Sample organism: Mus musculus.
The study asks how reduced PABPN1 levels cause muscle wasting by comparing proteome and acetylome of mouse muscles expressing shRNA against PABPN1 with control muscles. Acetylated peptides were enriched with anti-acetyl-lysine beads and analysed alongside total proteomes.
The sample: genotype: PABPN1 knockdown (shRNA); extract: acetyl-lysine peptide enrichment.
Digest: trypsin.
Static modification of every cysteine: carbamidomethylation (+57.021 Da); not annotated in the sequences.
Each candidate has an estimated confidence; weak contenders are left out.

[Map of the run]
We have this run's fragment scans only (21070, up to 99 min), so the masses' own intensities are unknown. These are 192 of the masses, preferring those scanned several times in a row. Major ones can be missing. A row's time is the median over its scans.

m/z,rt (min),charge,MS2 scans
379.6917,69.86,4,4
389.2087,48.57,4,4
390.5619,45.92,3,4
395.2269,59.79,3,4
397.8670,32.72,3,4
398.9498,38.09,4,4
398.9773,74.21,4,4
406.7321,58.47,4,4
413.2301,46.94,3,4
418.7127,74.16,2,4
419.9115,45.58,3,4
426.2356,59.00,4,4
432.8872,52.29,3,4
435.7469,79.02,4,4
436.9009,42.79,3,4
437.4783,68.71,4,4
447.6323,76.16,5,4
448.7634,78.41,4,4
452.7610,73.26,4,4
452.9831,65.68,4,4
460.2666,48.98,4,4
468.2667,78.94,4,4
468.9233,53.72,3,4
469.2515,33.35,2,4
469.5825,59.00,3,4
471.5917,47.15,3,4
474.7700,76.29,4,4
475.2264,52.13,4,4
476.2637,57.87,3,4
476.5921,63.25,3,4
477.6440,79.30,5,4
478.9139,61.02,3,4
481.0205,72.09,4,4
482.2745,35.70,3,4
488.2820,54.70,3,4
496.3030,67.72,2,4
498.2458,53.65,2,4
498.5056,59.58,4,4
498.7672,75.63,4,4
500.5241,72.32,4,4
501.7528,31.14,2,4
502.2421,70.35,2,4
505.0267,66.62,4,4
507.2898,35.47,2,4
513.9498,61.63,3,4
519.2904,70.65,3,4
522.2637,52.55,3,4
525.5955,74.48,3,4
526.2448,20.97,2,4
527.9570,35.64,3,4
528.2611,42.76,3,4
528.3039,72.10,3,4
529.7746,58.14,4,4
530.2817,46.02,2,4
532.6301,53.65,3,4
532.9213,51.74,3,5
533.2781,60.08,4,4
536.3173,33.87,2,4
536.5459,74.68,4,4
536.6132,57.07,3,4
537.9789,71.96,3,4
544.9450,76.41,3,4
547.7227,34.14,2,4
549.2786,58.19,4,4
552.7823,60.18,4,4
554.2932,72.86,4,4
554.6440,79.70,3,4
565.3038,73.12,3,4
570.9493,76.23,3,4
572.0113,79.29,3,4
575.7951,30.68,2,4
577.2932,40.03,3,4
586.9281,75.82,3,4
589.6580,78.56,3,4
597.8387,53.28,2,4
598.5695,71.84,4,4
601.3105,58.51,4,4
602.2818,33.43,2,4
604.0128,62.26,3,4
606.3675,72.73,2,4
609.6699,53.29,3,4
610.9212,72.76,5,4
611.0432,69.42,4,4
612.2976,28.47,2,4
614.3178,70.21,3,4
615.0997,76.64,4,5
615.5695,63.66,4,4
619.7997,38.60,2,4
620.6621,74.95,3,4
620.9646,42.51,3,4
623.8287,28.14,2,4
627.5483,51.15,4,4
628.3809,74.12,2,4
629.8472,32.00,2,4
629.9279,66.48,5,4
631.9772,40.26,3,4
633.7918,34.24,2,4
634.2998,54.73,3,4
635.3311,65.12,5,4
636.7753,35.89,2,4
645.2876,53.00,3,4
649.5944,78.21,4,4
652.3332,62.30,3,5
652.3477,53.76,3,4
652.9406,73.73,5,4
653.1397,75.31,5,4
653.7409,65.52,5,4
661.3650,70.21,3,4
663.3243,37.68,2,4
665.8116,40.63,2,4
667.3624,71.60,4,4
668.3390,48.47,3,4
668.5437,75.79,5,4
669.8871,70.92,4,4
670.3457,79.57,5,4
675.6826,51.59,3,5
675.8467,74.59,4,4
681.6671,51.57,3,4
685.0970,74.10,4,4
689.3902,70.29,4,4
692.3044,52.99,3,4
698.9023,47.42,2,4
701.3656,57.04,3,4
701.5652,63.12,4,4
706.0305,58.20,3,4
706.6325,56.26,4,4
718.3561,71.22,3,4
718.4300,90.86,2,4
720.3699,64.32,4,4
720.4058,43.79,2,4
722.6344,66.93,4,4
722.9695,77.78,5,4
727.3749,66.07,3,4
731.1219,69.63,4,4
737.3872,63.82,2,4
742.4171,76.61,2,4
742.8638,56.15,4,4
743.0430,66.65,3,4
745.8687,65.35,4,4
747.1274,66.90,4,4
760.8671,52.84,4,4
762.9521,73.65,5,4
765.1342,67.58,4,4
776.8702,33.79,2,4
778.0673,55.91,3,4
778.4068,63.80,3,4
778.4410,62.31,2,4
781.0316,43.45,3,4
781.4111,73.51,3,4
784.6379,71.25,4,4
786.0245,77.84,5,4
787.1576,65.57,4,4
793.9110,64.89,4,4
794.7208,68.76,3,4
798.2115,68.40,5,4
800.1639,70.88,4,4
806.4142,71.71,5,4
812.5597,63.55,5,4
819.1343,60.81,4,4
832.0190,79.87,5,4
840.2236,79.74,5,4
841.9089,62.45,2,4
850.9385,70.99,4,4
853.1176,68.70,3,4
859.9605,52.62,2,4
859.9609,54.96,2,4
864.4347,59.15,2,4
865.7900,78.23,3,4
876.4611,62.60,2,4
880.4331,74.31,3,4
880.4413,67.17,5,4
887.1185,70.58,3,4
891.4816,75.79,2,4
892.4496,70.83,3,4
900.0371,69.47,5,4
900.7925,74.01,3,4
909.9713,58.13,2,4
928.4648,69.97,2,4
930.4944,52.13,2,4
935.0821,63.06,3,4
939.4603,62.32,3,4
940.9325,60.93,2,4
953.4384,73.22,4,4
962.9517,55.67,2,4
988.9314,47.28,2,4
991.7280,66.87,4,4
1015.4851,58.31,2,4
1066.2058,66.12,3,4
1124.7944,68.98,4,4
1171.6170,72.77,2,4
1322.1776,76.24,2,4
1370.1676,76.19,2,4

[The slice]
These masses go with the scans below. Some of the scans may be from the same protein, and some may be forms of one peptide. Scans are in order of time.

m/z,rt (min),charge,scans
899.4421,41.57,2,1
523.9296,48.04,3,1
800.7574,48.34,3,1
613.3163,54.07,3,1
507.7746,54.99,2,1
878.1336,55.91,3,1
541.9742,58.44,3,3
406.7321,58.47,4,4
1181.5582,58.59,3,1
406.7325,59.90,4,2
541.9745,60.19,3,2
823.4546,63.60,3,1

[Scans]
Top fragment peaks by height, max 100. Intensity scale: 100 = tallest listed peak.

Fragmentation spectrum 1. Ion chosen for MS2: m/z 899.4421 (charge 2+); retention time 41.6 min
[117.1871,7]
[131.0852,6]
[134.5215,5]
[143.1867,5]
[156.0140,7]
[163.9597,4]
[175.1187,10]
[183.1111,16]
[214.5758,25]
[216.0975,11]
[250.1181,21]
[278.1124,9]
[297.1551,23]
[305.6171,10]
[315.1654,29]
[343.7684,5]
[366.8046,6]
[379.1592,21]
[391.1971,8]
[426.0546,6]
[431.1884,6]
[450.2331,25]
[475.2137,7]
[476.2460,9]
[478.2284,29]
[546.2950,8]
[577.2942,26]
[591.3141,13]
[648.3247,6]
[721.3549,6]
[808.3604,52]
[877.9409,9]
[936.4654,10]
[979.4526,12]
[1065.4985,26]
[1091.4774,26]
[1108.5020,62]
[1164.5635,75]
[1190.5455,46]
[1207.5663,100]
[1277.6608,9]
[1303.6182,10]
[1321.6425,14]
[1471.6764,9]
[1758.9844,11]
Candidate: VTNYIVEK[+43.0058]CATTAER 0.90
Source protein: Titin (Ttn, A2ASS6)
Ion assignments:
- 1207.5663: y10
- 1108.5020: y9
- 808.3604: y7
- 1190.5455: y10-NH3
- 478.2284: b4
- 315.1654: b3
- 1091.4774: y9-NH3
- 577.2942: y5
- 450.2331: a4
- 297.1551: b3-H2O
- 250.1181: internal-NY-CO
- 379.1592: internal-TNY
- 183.1111: b2-H2O
- 591.3141: b5
- 979.4526: y8
- 216.0975: internal-TN
- 175.1187: y1
- 1303.6182: y11-NH3
- 476.2460: y4
- 278.1124: internal-NY
- 391.1971: internal-NYI
- 648.3247: y6

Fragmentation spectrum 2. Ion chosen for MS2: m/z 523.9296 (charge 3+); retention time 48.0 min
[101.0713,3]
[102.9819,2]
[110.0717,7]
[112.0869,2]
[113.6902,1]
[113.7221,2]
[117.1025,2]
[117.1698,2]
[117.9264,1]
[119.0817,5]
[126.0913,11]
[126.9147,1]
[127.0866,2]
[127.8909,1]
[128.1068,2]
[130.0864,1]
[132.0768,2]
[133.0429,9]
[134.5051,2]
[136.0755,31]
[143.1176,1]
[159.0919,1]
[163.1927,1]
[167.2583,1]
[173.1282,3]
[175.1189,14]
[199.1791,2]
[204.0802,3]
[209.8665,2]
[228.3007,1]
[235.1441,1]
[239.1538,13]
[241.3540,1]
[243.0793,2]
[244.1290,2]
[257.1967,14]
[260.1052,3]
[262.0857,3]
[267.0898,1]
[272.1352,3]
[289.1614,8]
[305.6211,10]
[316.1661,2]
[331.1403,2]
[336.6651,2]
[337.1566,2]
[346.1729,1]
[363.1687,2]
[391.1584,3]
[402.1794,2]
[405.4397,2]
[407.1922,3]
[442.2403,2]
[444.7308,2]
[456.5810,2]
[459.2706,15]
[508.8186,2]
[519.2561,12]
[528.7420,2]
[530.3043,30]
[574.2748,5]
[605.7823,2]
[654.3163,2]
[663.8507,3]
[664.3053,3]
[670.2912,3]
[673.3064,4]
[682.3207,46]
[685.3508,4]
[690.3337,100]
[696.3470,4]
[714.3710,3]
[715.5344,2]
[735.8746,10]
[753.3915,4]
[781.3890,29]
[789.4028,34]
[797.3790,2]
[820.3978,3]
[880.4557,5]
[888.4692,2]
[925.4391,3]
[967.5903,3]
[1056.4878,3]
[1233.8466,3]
Candidate: KDAGFYVVCAK[+42.0106]NR 0.99
Source protein: Titin (Ttn, A2ASS6)
Ion assignments:
- 690.3337: y5
- 682.3207: b6
- 789.4028: y6
- 136.0755: immonium Y
- 530.3043: y4
- 781.3890: b7
- 459.2706: y3
- 175.1189: y1
- 519.2561: b5
- 126.0913: immonium K(ac)-NH3
- 133.0429: immonium C(cam)
- 289.1614: y2
- 880.4557: b8
- 753.3915: a7
- 673.3064: y5-NH3
- 272.1352: y2-NH3
- 664.3053: b6-H2O
- 260.1052: internal-VC
- 391.1584: internal-DAGF
- 244.1290: b2
- 888.4692: y7
- 442.2403: y3-NH3
- 402.1794: internal-CAK[+42.0106]
- 337.1566: y5-NH3++
- 331.1403: internal-VCA
- 112.0869: immonium R-NH3
- 143.1176: immonium K(ac)

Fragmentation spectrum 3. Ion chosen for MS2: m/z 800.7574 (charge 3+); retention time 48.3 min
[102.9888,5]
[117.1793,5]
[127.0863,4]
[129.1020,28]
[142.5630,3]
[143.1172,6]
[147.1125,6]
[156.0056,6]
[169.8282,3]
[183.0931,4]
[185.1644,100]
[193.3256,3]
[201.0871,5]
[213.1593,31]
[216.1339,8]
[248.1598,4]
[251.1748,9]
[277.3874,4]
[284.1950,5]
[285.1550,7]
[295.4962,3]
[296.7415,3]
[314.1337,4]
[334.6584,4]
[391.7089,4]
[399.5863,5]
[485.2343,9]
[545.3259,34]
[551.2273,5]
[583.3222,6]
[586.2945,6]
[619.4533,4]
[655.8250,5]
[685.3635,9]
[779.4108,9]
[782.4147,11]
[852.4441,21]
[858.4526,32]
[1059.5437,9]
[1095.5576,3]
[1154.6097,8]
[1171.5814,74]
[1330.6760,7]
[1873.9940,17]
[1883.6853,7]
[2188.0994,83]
Candidate: VIAENK[+42.0106]FGLSKPSEPSEPTVTK 0.90
Source protein: Titin (Ttn, A2ASS6)
Ion assignments:
- 185.1644: a2
- 2188.0994: y20
- 1171.5814: y11
- 545.3259: y5
- 858.4526: y8
- 213.1593: b2
- 129.1020: y1-H2O
- 852.4441: y16++
- 1873.9940: y17
- 485.2343: internal-AENK[+42.0106]
- 216.1339: internal-SK
- 285.1550: internal-NK[+42.0106]
- 586.2945: y11++
- 147.1125: y1
- 143.1172: immonium K(ac)
- 201.0871: internal-AE
- 284.1950: b3
- 248.1598: y2
- 314.1337: internal-PSE

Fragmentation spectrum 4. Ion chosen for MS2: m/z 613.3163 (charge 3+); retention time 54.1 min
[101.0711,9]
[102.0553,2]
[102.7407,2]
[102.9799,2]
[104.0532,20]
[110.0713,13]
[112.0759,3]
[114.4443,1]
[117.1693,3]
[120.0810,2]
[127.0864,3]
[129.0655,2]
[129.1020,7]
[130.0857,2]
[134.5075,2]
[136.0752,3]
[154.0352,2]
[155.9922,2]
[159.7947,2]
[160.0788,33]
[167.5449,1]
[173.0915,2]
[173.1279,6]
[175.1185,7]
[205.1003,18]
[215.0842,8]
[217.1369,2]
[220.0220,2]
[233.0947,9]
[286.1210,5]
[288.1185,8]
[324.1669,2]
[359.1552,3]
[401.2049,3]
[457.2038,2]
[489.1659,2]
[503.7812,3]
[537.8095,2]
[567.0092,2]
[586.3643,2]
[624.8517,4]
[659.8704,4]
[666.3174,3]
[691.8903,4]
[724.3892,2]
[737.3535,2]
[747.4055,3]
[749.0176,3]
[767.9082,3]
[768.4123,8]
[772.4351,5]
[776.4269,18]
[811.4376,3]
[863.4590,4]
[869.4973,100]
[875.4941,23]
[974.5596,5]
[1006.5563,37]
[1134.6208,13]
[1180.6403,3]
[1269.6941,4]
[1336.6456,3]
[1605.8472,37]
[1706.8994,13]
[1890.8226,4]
Candidate: MTASEALQHPWLK[+42.0106]QR 0.99
Source protein: Titin (Ttn, A2ASS6)
Ion assignments:
- 869.4973: y6
- 1605.8472: y13
- 1006.5563: y7
- 104.0532: immonium M
- 205.1003: a2
- 1134.6208: y8
- 110.0713: immonium H
- 1706.8994: y14
- 233.0947: b2
- 101.0711: immonium Q
- 288.1185: internal-ASE
- 215.0842: b2-H2O
- 175.1185: y1
- 286.1210: b3-H2O
- 659.8704: y10++
- 503.7812: y7++
- 359.1552: internal-ASEA
- 767.9082: y12++
- 401.2049: internal-SEAL
- 724.3892: y11++
- 173.0915: internal-TA
- 102.0553: immonium E
- 586.3643: y4

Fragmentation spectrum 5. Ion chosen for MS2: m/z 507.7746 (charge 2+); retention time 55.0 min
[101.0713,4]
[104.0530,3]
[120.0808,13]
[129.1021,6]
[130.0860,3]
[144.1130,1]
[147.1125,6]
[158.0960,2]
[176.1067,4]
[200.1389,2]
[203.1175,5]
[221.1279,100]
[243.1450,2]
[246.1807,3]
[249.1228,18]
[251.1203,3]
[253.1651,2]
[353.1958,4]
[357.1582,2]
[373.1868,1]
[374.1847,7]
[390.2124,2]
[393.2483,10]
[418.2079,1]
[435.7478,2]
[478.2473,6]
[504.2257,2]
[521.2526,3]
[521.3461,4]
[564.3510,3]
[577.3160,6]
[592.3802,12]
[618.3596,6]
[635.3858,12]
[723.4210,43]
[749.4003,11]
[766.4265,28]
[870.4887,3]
Candidate: TFMAK[+43.0058]FVK 0.90
Source protein: Titin (Ttn, A2ASS6)
Ion assignments:
- 221.1279: a2
- 766.4265: y6
- 249.1228: b2
- 120.0808: immonium F
- 635.3858: y5
- 749.4003: y6-NH3
- 393.2483: y3
- 374.1847: internal-MAK[+43.0058]
- 147.1125: y1
- 129.1021: y1-H2O
- 618.3596: y5-NH3
- 564.3510: y4
- 521.2526: internal-FMAK[+43.0058]
- 104.0530: immonium M
- 130.0860: y1-NH3
- 246.1807: y2
- 390.2124: internal-AK[+43.0058]F
- 243.1450: internal-AK[+43.0058]

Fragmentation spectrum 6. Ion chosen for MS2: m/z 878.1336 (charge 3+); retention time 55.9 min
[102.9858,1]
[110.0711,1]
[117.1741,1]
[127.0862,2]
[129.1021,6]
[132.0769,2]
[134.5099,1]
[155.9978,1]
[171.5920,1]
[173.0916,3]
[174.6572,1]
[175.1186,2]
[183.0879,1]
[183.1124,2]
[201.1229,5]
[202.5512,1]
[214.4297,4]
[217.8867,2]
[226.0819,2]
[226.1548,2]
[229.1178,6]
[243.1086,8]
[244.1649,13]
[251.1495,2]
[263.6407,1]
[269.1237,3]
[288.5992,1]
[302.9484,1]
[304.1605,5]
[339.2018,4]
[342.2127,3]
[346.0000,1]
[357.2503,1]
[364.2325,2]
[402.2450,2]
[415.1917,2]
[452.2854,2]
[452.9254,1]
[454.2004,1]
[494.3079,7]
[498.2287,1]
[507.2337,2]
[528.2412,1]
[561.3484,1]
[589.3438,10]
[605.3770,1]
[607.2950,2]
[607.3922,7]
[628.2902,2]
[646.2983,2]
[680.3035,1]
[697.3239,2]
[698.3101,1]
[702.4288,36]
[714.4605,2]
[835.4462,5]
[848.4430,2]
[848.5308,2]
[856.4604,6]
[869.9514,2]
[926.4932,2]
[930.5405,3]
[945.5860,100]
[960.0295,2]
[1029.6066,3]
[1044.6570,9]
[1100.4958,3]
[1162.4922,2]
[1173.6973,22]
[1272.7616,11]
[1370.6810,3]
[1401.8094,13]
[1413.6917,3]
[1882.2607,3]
Candidate: ATNQGGSVSGTASLEVEVPAK[+42.0106]IHLPK 0.90
Source protein: Titin (Ttn, A2ASS6)
Ion assignments:
- 945.5860: y8
- 702.4288: internal-PAK[+42.0106]IHL
- 1173.6973: y10
- 244.1649: y2
- 1401.8094: y12
- 1272.7616: y11
- 589.3438: internal-PAK[+42.0106]IH
- 1044.6570: y9
- 243.1086: internal-NQ
- 494.3079: y4
- 607.3922: y5
- 129.1021: y1-H2O
- 229.1178: internal-EV
- 201.1229: internal-SL
- 339.2018: internal-PAK[+42.0106]
- 1100.4958: b13-H2O
- 269.1237: b3-H2O
- 173.0916: b2
- 697.3239: b8-H2O
- 251.1495: internal-IH
- 415.1917: b4
- 183.1124: internal-SL-H2O
- 226.1548: y2-H2O
- 364.2325: internal-IHL
- 848.5308: y7
- 452.2854: internal-PAK[+42.0106]I
- 698.3101: b8-NH3
- 357.2503: y3
- 454.2004: b5-H2O
- 110.0711: immonium H

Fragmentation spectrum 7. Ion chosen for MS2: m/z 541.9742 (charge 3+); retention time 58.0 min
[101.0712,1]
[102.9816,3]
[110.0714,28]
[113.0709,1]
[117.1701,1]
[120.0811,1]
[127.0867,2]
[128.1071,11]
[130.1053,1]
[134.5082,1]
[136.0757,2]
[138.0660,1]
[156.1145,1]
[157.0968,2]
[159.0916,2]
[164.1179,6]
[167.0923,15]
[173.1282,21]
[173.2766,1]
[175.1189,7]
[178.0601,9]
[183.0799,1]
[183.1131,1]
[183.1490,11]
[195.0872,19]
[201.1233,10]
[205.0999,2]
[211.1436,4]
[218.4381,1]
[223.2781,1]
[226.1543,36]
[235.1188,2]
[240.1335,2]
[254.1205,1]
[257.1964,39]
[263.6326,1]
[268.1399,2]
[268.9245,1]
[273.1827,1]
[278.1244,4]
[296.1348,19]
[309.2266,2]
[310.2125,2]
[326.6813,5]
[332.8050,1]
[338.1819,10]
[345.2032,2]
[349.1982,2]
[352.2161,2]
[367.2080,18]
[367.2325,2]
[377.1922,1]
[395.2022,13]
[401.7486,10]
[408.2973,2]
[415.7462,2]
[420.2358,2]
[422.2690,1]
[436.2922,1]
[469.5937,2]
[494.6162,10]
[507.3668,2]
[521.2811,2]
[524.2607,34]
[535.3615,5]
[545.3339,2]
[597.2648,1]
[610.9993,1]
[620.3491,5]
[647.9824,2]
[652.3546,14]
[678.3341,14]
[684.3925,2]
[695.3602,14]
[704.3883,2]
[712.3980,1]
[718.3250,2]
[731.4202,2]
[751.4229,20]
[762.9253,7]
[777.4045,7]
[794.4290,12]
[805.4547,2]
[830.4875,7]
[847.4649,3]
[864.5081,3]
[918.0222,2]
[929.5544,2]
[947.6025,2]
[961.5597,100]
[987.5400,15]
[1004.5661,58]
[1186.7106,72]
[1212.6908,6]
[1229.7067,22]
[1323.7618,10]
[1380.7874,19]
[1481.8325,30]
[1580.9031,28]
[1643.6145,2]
Candidate: VTGHPKPIVK[+43.0058]WYR 0.90
Source protein: Titin (Ttn, A2ASS6)
Ion assignments:
- 1004.5661: y7
- 524.2607: y3
- 110.0714: immonium H
- 1229.7067: y9
- 173.1282: a2
- 296.1348: internal-TGH
- 367.2080: a4
- 987.5400: y7-NH3
- 695.3602: y4
- 678.3341: y4-NH3
- 395.2022: b4
- 794.4290: y5
- 201.1233: b2
- 338.1819: y2
- 777.4045: y5-NH3
- 762.9253: y12++
- 830.4875: b8
- 175.1189: y1
- 1212.6908: y9-NH3
- 620.3491: b6
- 535.3615: internal-PKPIV
- 278.1244: internal-TGH-H2O
- 159.0916: immonium W
- 929.5544: b9
- 415.7462: b8++
- 240.1335: b3-H2O
- 136.0757: immonium Y
- 310.2125: internal-PIV
- 420.2358: internal-GHPK
- 377.1922: b4-H2O
- 436.2922: internal-PKPI
- 712.3980: y11++
- 183.1131: b2-H2O
- 254.1205: y3-NH3++

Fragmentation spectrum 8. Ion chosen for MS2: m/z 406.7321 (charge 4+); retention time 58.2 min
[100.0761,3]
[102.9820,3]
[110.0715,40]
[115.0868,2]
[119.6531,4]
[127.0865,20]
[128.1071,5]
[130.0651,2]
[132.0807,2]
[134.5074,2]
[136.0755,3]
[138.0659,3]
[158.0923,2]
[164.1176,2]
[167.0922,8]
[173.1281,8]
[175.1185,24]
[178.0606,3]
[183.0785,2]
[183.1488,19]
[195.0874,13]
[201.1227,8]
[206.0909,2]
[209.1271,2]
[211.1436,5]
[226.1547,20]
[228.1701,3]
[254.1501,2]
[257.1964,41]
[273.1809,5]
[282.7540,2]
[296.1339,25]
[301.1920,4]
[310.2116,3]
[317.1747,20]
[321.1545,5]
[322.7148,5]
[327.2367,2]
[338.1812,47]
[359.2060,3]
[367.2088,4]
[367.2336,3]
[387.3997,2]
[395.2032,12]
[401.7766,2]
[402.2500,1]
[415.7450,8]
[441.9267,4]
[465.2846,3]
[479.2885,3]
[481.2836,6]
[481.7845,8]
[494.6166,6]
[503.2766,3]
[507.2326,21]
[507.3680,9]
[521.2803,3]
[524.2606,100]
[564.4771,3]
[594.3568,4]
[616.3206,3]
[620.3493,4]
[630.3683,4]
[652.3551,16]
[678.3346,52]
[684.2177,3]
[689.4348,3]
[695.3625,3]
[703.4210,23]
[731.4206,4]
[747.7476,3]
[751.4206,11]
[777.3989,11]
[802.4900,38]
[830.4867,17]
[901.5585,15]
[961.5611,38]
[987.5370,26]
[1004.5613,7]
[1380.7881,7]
Candidate: VTGHPK[+42.0106]PIVKWYR isolated at M+1 0.99
Source protein: Titin (Ttn, A2ASS6)
Ion assignments:
- 524.2606: y3
- 338.1812: y2
- 110.0715: immonium H
- 961.5611: y7
- 296.1339: internal-TGH
- 175.1185: y1
- 507.2326: y3-NH3
- 652.3551: y4
- 395.2032: b4
- 751.4206: y5
- 481.7845: y7++ M+1
- 201.1227: b2
- 173.1281: a2
- 481.2836: y7++
- 321.1545: y2-NH3
- 367.2088: a4
- 310.2116: internal-PIV
- 136.0755: immonium Y
- 158.0923: y1-NH3

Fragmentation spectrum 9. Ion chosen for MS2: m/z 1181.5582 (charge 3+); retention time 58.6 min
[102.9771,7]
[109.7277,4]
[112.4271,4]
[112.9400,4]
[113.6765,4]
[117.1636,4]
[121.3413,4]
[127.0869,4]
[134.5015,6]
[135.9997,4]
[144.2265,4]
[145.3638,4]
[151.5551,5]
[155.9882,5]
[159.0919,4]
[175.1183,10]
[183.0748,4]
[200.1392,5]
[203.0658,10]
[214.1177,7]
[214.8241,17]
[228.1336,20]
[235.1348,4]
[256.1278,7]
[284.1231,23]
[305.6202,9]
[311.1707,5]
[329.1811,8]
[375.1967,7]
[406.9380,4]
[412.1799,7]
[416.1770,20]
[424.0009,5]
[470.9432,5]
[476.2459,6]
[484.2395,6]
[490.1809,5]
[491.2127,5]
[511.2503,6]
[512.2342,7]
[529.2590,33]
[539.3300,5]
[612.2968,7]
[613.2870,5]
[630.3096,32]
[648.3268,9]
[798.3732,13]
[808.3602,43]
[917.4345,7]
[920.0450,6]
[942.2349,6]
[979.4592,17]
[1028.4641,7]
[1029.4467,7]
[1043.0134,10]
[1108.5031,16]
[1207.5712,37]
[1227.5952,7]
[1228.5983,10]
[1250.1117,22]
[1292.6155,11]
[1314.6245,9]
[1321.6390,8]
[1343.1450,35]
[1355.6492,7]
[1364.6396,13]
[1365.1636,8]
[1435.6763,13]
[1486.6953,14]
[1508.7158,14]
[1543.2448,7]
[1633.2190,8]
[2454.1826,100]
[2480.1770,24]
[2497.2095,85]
Candidate: DSVNLTWTEPASDGGSKVTNYIVEK[+43.0058]CATTAER 0.40
Source protein: Titin (Ttn, A2ASS6), if the peptide is right
Ion assignments:
- 2497.2095: y23
- 808.3602: y7
- 1207.5712: y10
- 529.2590: b5
- 630.3096: b6
- 2480.1770: y23-NH3
- 284.1231: b3-H2O
- 228.1336: internal-NL
- 416.1770: b4
- 979.4592: y8
- 1108.5031: y9
- 798.3732: b7-H2O
- 175.1183: y1
- 203.0658: b2
- 648.3268: y6
- 329.1811: internal-NLT
- 1029.4467: b9-NH3
- 214.1177: internal-VN
- 917.4345: b8
- 612.2968: b6-H2O
- 512.2342: b5-NH3
- 256.1278: internal-PAS
- 1028.4641: b9-H2O
- 375.1967: y3
- 476.2459: y4
- 511.2503: b5-H2O
- 613.2870: b6-NH3
- 200.1392: internal-NL-CO
- 311.1707: internal-NLT-H2O
- 159.0919: immonium W

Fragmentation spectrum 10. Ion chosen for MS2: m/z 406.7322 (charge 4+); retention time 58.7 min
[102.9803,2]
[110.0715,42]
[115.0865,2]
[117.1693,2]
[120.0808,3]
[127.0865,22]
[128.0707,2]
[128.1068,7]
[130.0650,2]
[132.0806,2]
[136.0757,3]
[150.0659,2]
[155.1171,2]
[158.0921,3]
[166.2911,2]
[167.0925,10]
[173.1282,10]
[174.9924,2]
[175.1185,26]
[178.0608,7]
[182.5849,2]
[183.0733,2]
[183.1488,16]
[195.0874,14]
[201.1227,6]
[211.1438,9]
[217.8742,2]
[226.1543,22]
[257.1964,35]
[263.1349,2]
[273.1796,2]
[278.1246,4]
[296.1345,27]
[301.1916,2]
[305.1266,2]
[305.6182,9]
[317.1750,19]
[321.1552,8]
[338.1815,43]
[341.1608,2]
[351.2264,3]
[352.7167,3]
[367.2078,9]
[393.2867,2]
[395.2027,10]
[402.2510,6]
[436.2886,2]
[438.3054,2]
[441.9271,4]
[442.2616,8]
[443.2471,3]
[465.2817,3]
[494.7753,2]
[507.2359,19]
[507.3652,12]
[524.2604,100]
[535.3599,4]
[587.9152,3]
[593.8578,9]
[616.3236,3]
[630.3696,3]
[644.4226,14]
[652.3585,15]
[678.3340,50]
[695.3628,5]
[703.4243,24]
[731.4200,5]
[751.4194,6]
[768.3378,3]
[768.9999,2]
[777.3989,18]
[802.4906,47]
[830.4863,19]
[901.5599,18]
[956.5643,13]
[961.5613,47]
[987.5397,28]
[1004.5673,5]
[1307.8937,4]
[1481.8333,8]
Candidate: VTGHPK[+42.0106]PIVKWYR isolated at M+1 0.98
Source protein: Titin (Ttn, A2ASS6)
Ion assignments:
- 524.2604: y3
- 961.5613: y7
- 338.1815: y2
- 110.0715: immonium H
- 296.1345: internal-TGH
- 175.1185: y1
- 507.2359: y3-NH3
- 652.3585: y4
- 173.1282: a2
- 395.2027: b4
- 367.2078: a4
- 321.1552: y2-NH3
- 201.1227: b2
- 751.4194: y5
- 278.1246: internal-TGH-H2O
- 136.0757: immonium Y
- 158.0921: y1-NH3
- 438.3054: internal-PIVK

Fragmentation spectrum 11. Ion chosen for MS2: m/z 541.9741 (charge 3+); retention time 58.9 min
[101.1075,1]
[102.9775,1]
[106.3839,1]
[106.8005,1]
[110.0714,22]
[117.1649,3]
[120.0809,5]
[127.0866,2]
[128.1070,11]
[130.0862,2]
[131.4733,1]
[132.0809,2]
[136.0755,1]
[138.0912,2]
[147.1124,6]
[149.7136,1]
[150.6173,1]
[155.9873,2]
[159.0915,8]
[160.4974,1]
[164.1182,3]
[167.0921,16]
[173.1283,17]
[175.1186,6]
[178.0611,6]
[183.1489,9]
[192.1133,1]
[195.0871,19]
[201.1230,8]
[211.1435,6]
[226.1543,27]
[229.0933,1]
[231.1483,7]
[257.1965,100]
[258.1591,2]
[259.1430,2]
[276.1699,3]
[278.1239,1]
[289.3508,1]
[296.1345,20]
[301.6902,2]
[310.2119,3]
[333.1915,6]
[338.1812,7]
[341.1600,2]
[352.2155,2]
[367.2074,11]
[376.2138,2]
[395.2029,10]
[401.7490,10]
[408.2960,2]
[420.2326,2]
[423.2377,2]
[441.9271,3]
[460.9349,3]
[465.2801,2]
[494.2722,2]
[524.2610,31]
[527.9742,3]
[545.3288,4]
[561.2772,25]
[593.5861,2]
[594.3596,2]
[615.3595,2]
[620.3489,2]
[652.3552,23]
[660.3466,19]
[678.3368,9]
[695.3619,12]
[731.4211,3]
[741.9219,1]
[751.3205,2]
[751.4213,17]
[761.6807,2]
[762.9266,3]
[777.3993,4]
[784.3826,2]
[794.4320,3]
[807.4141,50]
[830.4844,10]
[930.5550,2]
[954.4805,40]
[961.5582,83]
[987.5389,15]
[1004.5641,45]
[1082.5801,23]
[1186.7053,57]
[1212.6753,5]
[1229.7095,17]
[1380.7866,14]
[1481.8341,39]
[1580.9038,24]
Same precursor as scan 7. Shared peaks include that scan's y1, y2, y3, y4, y5, y7, y9 and y12++.
Candidate: VTGHPKPIVK[+43.0058]WYR 0.90
Source protein: Titin (Ttn, A2ASS6)
Ion assignments:
- 1004.5641: y7
- 524.2610: y3
- 110.0714: immonium H
- 296.1345: internal-TGH
- 173.1283: a2
- 1229.7095: y9
- 987.5389: y7-NH3
- 695.3619: y4
- 367.2074: a4
- 395.2029: b4
- 830.4844: b8
- 678.3368: y4-NH3
- 201.1230: b2
- 159.0915: immonium W
- 338.1812: y2
- 175.1186: y1
- 1212.6753: y9-NH3
- 777.3993: y5-NH3
- 794.4320: y5
- 762.9266: y12++
- 310.2119: internal-PIV
- 620.3489: b6
- 465.2801: b9++
- 615.3595: y9++
- 494.2722: y7-NH3++
- 420.2326: internal-GHPK
- 278.1239: internal-TGH-H2O
- 101.1075: immonium K
- 136.0755: immonium Y

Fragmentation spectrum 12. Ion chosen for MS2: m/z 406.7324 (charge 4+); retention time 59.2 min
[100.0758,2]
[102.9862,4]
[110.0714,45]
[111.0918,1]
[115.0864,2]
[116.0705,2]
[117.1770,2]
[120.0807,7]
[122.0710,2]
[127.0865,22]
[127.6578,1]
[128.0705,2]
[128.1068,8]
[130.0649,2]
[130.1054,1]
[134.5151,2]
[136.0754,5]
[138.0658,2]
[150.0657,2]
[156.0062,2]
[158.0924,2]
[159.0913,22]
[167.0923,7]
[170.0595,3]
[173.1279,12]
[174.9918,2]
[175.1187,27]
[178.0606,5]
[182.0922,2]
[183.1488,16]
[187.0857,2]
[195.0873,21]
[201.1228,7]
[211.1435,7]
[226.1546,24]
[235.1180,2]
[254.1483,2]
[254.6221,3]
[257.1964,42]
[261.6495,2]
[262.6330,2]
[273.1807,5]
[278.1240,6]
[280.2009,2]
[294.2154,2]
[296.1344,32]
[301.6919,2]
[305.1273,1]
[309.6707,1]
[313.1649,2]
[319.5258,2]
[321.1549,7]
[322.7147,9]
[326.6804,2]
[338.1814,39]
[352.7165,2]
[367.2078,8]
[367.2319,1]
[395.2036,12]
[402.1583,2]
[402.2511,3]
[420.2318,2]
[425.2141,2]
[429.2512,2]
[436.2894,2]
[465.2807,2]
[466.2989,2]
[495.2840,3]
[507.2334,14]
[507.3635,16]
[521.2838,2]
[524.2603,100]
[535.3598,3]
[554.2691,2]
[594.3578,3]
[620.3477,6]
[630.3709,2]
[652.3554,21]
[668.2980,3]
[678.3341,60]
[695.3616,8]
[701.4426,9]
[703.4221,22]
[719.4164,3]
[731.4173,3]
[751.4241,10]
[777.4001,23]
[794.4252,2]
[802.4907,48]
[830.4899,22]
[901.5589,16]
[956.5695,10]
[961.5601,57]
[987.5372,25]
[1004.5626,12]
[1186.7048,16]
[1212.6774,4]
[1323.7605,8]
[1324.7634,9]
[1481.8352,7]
Same neutral mass as scan 11, in a different charge state and at about the same time. Shared peaks include that scan's b8, b9++, y1, y2, y3, y4, y5 and y7.
Candidate: VTGHPKPIVK[+43.0058]WYR 0.85
Source protein: Titin (Ttn, A2ASS6)
Ion assignments:
- 524.2603: y3
- 678.3341: y4-NH3
- 802.4907: a8
- 110.0714: immonium H
- 338.1814: y2
- 296.1344: internal-TGH
- 175.1187: y1
- 987.5372: y7-NH3
- 226.1546: internal-PK
- 777.4001: y5-NH3
- 830.4899: b8
- 159.0913: immonium W
- 195.0873: internal-GH
- 183.1488: internal-PI-CO
- 507.2334: y3-NH3
- 173.1279: a2
- 1004.5626: y7
- 395.2036: b4
- 695.3616: y4
- 367.2078: a4
- 211.1435: internal-PI
- 321.1549: y2-NH3
- 167.0923: internal-GH-CO
- 201.1228: b2
- 278.1240: internal-TGH-H2O
- 620.3477: b6
- 136.0754: immonium Y
- 1212.6774: y9-NH3
- 535.3598: internal-PKPIV
- 262.6330: y3++
- 794.4252: y5
- 465.2807: b9++
- 158.0924: y1-NH3
- 235.1180: internal-HP
- 420.2318: internal-GHPK
- 436.2894: internal-PKPI

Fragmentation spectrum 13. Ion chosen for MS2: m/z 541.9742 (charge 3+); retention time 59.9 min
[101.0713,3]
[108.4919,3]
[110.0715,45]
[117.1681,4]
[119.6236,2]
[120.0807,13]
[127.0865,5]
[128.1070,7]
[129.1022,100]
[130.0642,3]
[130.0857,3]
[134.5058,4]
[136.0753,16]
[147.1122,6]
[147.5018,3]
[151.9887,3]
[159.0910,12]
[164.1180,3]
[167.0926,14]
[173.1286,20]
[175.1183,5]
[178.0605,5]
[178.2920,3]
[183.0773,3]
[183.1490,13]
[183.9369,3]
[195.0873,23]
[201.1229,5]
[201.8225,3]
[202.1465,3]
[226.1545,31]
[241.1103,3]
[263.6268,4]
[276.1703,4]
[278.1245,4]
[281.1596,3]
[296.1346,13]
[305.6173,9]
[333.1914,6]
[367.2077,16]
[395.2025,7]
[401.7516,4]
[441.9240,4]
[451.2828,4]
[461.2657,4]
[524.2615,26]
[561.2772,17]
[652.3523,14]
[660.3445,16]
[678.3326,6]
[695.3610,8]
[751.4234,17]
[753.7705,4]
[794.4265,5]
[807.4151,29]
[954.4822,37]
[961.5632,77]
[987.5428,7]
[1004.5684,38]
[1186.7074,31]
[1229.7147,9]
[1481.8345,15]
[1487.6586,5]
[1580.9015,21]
Candidate: VTGHPK[+42.0106]PIVKWYR isolated at M+1 0.99
Source protein: Titin (Ttn, A2ASS6)
Ion assignments:
- 961.5632: y7
- 110.0715: immonium H
- 524.2615: y3
- 173.1286: a2
- 751.4234: y5
- 136.0753: immonium Y
- 367.2077: a4
- 652.3523: y4
- 296.1346: internal-TGH
- 159.0910: immonium W
- 395.2025: b4
- 175.1183: y1
- 201.1229: b2
- 278.1245: internal-TGH-H2O

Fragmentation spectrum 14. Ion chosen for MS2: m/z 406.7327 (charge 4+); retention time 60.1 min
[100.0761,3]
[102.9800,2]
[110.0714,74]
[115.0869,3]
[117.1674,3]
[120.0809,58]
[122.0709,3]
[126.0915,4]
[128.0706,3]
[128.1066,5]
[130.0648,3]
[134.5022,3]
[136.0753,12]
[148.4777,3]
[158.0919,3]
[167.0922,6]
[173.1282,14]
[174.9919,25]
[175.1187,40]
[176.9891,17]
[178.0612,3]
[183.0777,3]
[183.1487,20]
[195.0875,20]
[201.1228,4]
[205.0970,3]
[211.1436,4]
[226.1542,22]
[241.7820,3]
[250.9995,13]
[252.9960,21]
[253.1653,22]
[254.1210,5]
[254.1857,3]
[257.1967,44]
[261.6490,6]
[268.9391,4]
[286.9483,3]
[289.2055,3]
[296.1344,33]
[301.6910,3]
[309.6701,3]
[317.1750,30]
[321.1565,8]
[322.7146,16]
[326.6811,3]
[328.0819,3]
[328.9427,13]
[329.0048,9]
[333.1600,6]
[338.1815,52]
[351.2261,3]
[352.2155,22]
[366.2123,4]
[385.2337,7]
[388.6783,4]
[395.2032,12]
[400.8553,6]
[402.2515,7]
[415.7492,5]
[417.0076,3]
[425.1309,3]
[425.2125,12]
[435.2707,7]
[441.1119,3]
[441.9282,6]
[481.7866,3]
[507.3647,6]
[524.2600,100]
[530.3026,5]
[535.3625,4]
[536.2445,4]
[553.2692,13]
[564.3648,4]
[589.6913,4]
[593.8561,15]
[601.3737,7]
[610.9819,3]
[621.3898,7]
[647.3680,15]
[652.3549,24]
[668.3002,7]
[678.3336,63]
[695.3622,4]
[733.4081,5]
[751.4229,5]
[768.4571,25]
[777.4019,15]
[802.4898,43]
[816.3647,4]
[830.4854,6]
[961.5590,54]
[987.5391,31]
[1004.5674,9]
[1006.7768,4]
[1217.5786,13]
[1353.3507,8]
Candidate: VTGHPK[+42.0106]PIVKWYR isolated at M+1 0.99
Source protein: Titin (Ttn, A2ASS6)
Ion assignments:
- 524.2600: y3
- 110.0714: immonium H
- 961.5590: y7
- 338.1815: y2
- 175.1187: y1
- 296.1344: internal-TGH
- 652.3549: y4
- 173.1282: a2
- 395.2032: b4
- 136.0753: immonium Y
- 321.1565: y2-NH3
- 751.4229: y5
- 254.1210: y3-NH3++
- 126.0915: immonium K(ac)-NH3
- 201.1228: b2
- 158.0919: y1-NH3
- 326.6811: y4++

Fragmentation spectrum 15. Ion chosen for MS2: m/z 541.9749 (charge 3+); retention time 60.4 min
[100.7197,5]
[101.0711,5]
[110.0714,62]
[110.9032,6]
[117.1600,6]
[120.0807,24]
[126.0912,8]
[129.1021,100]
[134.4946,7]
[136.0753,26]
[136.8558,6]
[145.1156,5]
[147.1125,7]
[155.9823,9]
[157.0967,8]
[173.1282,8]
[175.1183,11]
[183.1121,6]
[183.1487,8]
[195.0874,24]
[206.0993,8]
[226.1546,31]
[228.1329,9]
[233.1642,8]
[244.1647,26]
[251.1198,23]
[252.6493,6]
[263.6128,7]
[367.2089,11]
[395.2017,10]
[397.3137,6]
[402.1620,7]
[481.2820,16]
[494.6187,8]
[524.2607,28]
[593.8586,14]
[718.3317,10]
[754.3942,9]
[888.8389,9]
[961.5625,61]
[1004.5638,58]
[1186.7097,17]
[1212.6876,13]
Candidate: VTGHPK[+42.0106]PIVKWYR isolated at M+1 0.50
Source protein: Titin (Ttn, A2ASS6), if the peptide is right
Ion assignments:
- 110.0714: immonium H
- 961.5625: y7
- 524.2607: y3
- 136.0753: immonium Y
- 481.2820: y7++
- 367.2089: a4
- 175.1183: y1
- 395.2017: b4
- 126.0912: immonium K(ac)-NH3
- 173.1282: a2
- 183.1121: b2-H2O

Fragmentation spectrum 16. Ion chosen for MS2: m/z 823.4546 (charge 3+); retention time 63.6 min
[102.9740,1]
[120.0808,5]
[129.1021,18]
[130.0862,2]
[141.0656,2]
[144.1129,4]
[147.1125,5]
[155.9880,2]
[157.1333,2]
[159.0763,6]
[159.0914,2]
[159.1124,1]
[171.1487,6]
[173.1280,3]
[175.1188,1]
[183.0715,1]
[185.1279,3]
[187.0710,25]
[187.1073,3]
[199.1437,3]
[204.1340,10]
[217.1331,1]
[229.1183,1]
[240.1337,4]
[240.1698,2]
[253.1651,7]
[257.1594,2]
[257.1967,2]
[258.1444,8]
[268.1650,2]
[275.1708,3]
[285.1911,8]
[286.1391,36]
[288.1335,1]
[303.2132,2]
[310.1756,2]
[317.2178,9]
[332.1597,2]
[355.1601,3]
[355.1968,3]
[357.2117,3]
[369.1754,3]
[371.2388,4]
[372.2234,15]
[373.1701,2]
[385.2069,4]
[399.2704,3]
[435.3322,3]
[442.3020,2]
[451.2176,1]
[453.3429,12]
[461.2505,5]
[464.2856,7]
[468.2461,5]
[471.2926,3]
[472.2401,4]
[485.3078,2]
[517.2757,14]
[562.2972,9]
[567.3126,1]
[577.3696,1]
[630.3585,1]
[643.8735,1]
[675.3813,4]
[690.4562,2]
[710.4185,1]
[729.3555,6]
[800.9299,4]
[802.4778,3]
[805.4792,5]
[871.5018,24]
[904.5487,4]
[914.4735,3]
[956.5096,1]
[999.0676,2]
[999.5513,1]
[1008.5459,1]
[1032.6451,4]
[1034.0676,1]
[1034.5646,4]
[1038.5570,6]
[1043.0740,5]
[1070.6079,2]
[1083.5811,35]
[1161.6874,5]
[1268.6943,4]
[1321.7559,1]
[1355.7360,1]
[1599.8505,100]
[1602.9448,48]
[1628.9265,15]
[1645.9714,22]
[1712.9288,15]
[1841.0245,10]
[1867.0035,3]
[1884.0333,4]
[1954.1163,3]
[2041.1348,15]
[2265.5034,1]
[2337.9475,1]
Candidate: GEVVSIK[+42.0106]IPFSGKPDPVITWQK isolated at M+1 0.99
Source protein: Titin (Ttn, A2ASS6)
Ion assignments:
- 1599.8505: y14
- 286.1391: b3
- 1083.5811: y9
- 187.0710: b2
- 871.5018: y7
- 129.1021: y1-H2O
- 1712.9288: y15
- 517.2757: internal-PFSGK
- 562.2972: y4
- 258.1444: a3
- 159.0763: a2
- 171.1487: internal-VV-CO
- 461.2505: y3
- 120.0808: immonium F
- 147.1125: y1
- 675.3813: y5
- 385.2069: b4
- 1268.6943: y11
- 472.2401: b5
- 357.2117: a4
- 275.1708: y2
- 187.1073: internal-VS
- 199.1437: internal-VV
- 130.0862: y1-NH3
- 257.1594: y2-H2O
- 159.0914: immonium W
- 332.1597: internal-PFS
- 1355.7360: y12
- 567.3126: b6-H2O
- 288.1335: internal-TW
- 159.1124: internal-VS-CO
- 229.1183: internal-EV

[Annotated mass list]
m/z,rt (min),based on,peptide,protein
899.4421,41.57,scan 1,VTNYIVEK[+43.0058]CATTAER,Ttn
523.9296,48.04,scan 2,KDAGFYVVCAK[+42.0106]NR,Ttn
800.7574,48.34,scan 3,VIAENK[+42.0106]FGLSKPSEPSEPTVTK,Ttn
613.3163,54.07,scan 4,MTASEALQHPWLK[+42.0106]QR,Ttn
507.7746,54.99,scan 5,TFMAK[+43.0058]FVK,Ttn
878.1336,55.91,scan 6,ATNQGGSVSGTASLEVEVPAK[+42.0106]IHLPK,Ttn
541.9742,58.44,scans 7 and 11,VTGHPKPIVK[+43.0058]WYR,Ttn
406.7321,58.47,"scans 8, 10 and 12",VTGHPK[+42.0106]PIVKWYR isolated at M+1,Ttn
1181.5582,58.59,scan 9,DSVNLTWTEPASDGGSKVTNYIVEK[+43.0058]CATTAER (only a guess),"Ttn, if the peptide is right"
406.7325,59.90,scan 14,VTGHPK[+42.0106]PIVKWYR isolated at M+1,Ttn
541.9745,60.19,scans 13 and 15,VTGHPK[+42.0106]PIVKWYR isolated at M+1,Ttn
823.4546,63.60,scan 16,GEVVSIK[+42.0106]IPFSGKPDPVITWQK isolated at M+1,Ttn

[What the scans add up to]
- Scans 1, 2, 3, 4, 5, 6, 7, 8, 10, 11, 12, 13, 14 and 16: 8 peptides of Titin (Ttn, A2ASS6). These scans cover residues 32740-32752, 32793-32818, 32831-32852, 32883-32895, 32942-32956, 32983-33004, 33065-33072 and 33283-33297 of its 35213 residues. Scans 9 and 15 may belong here too.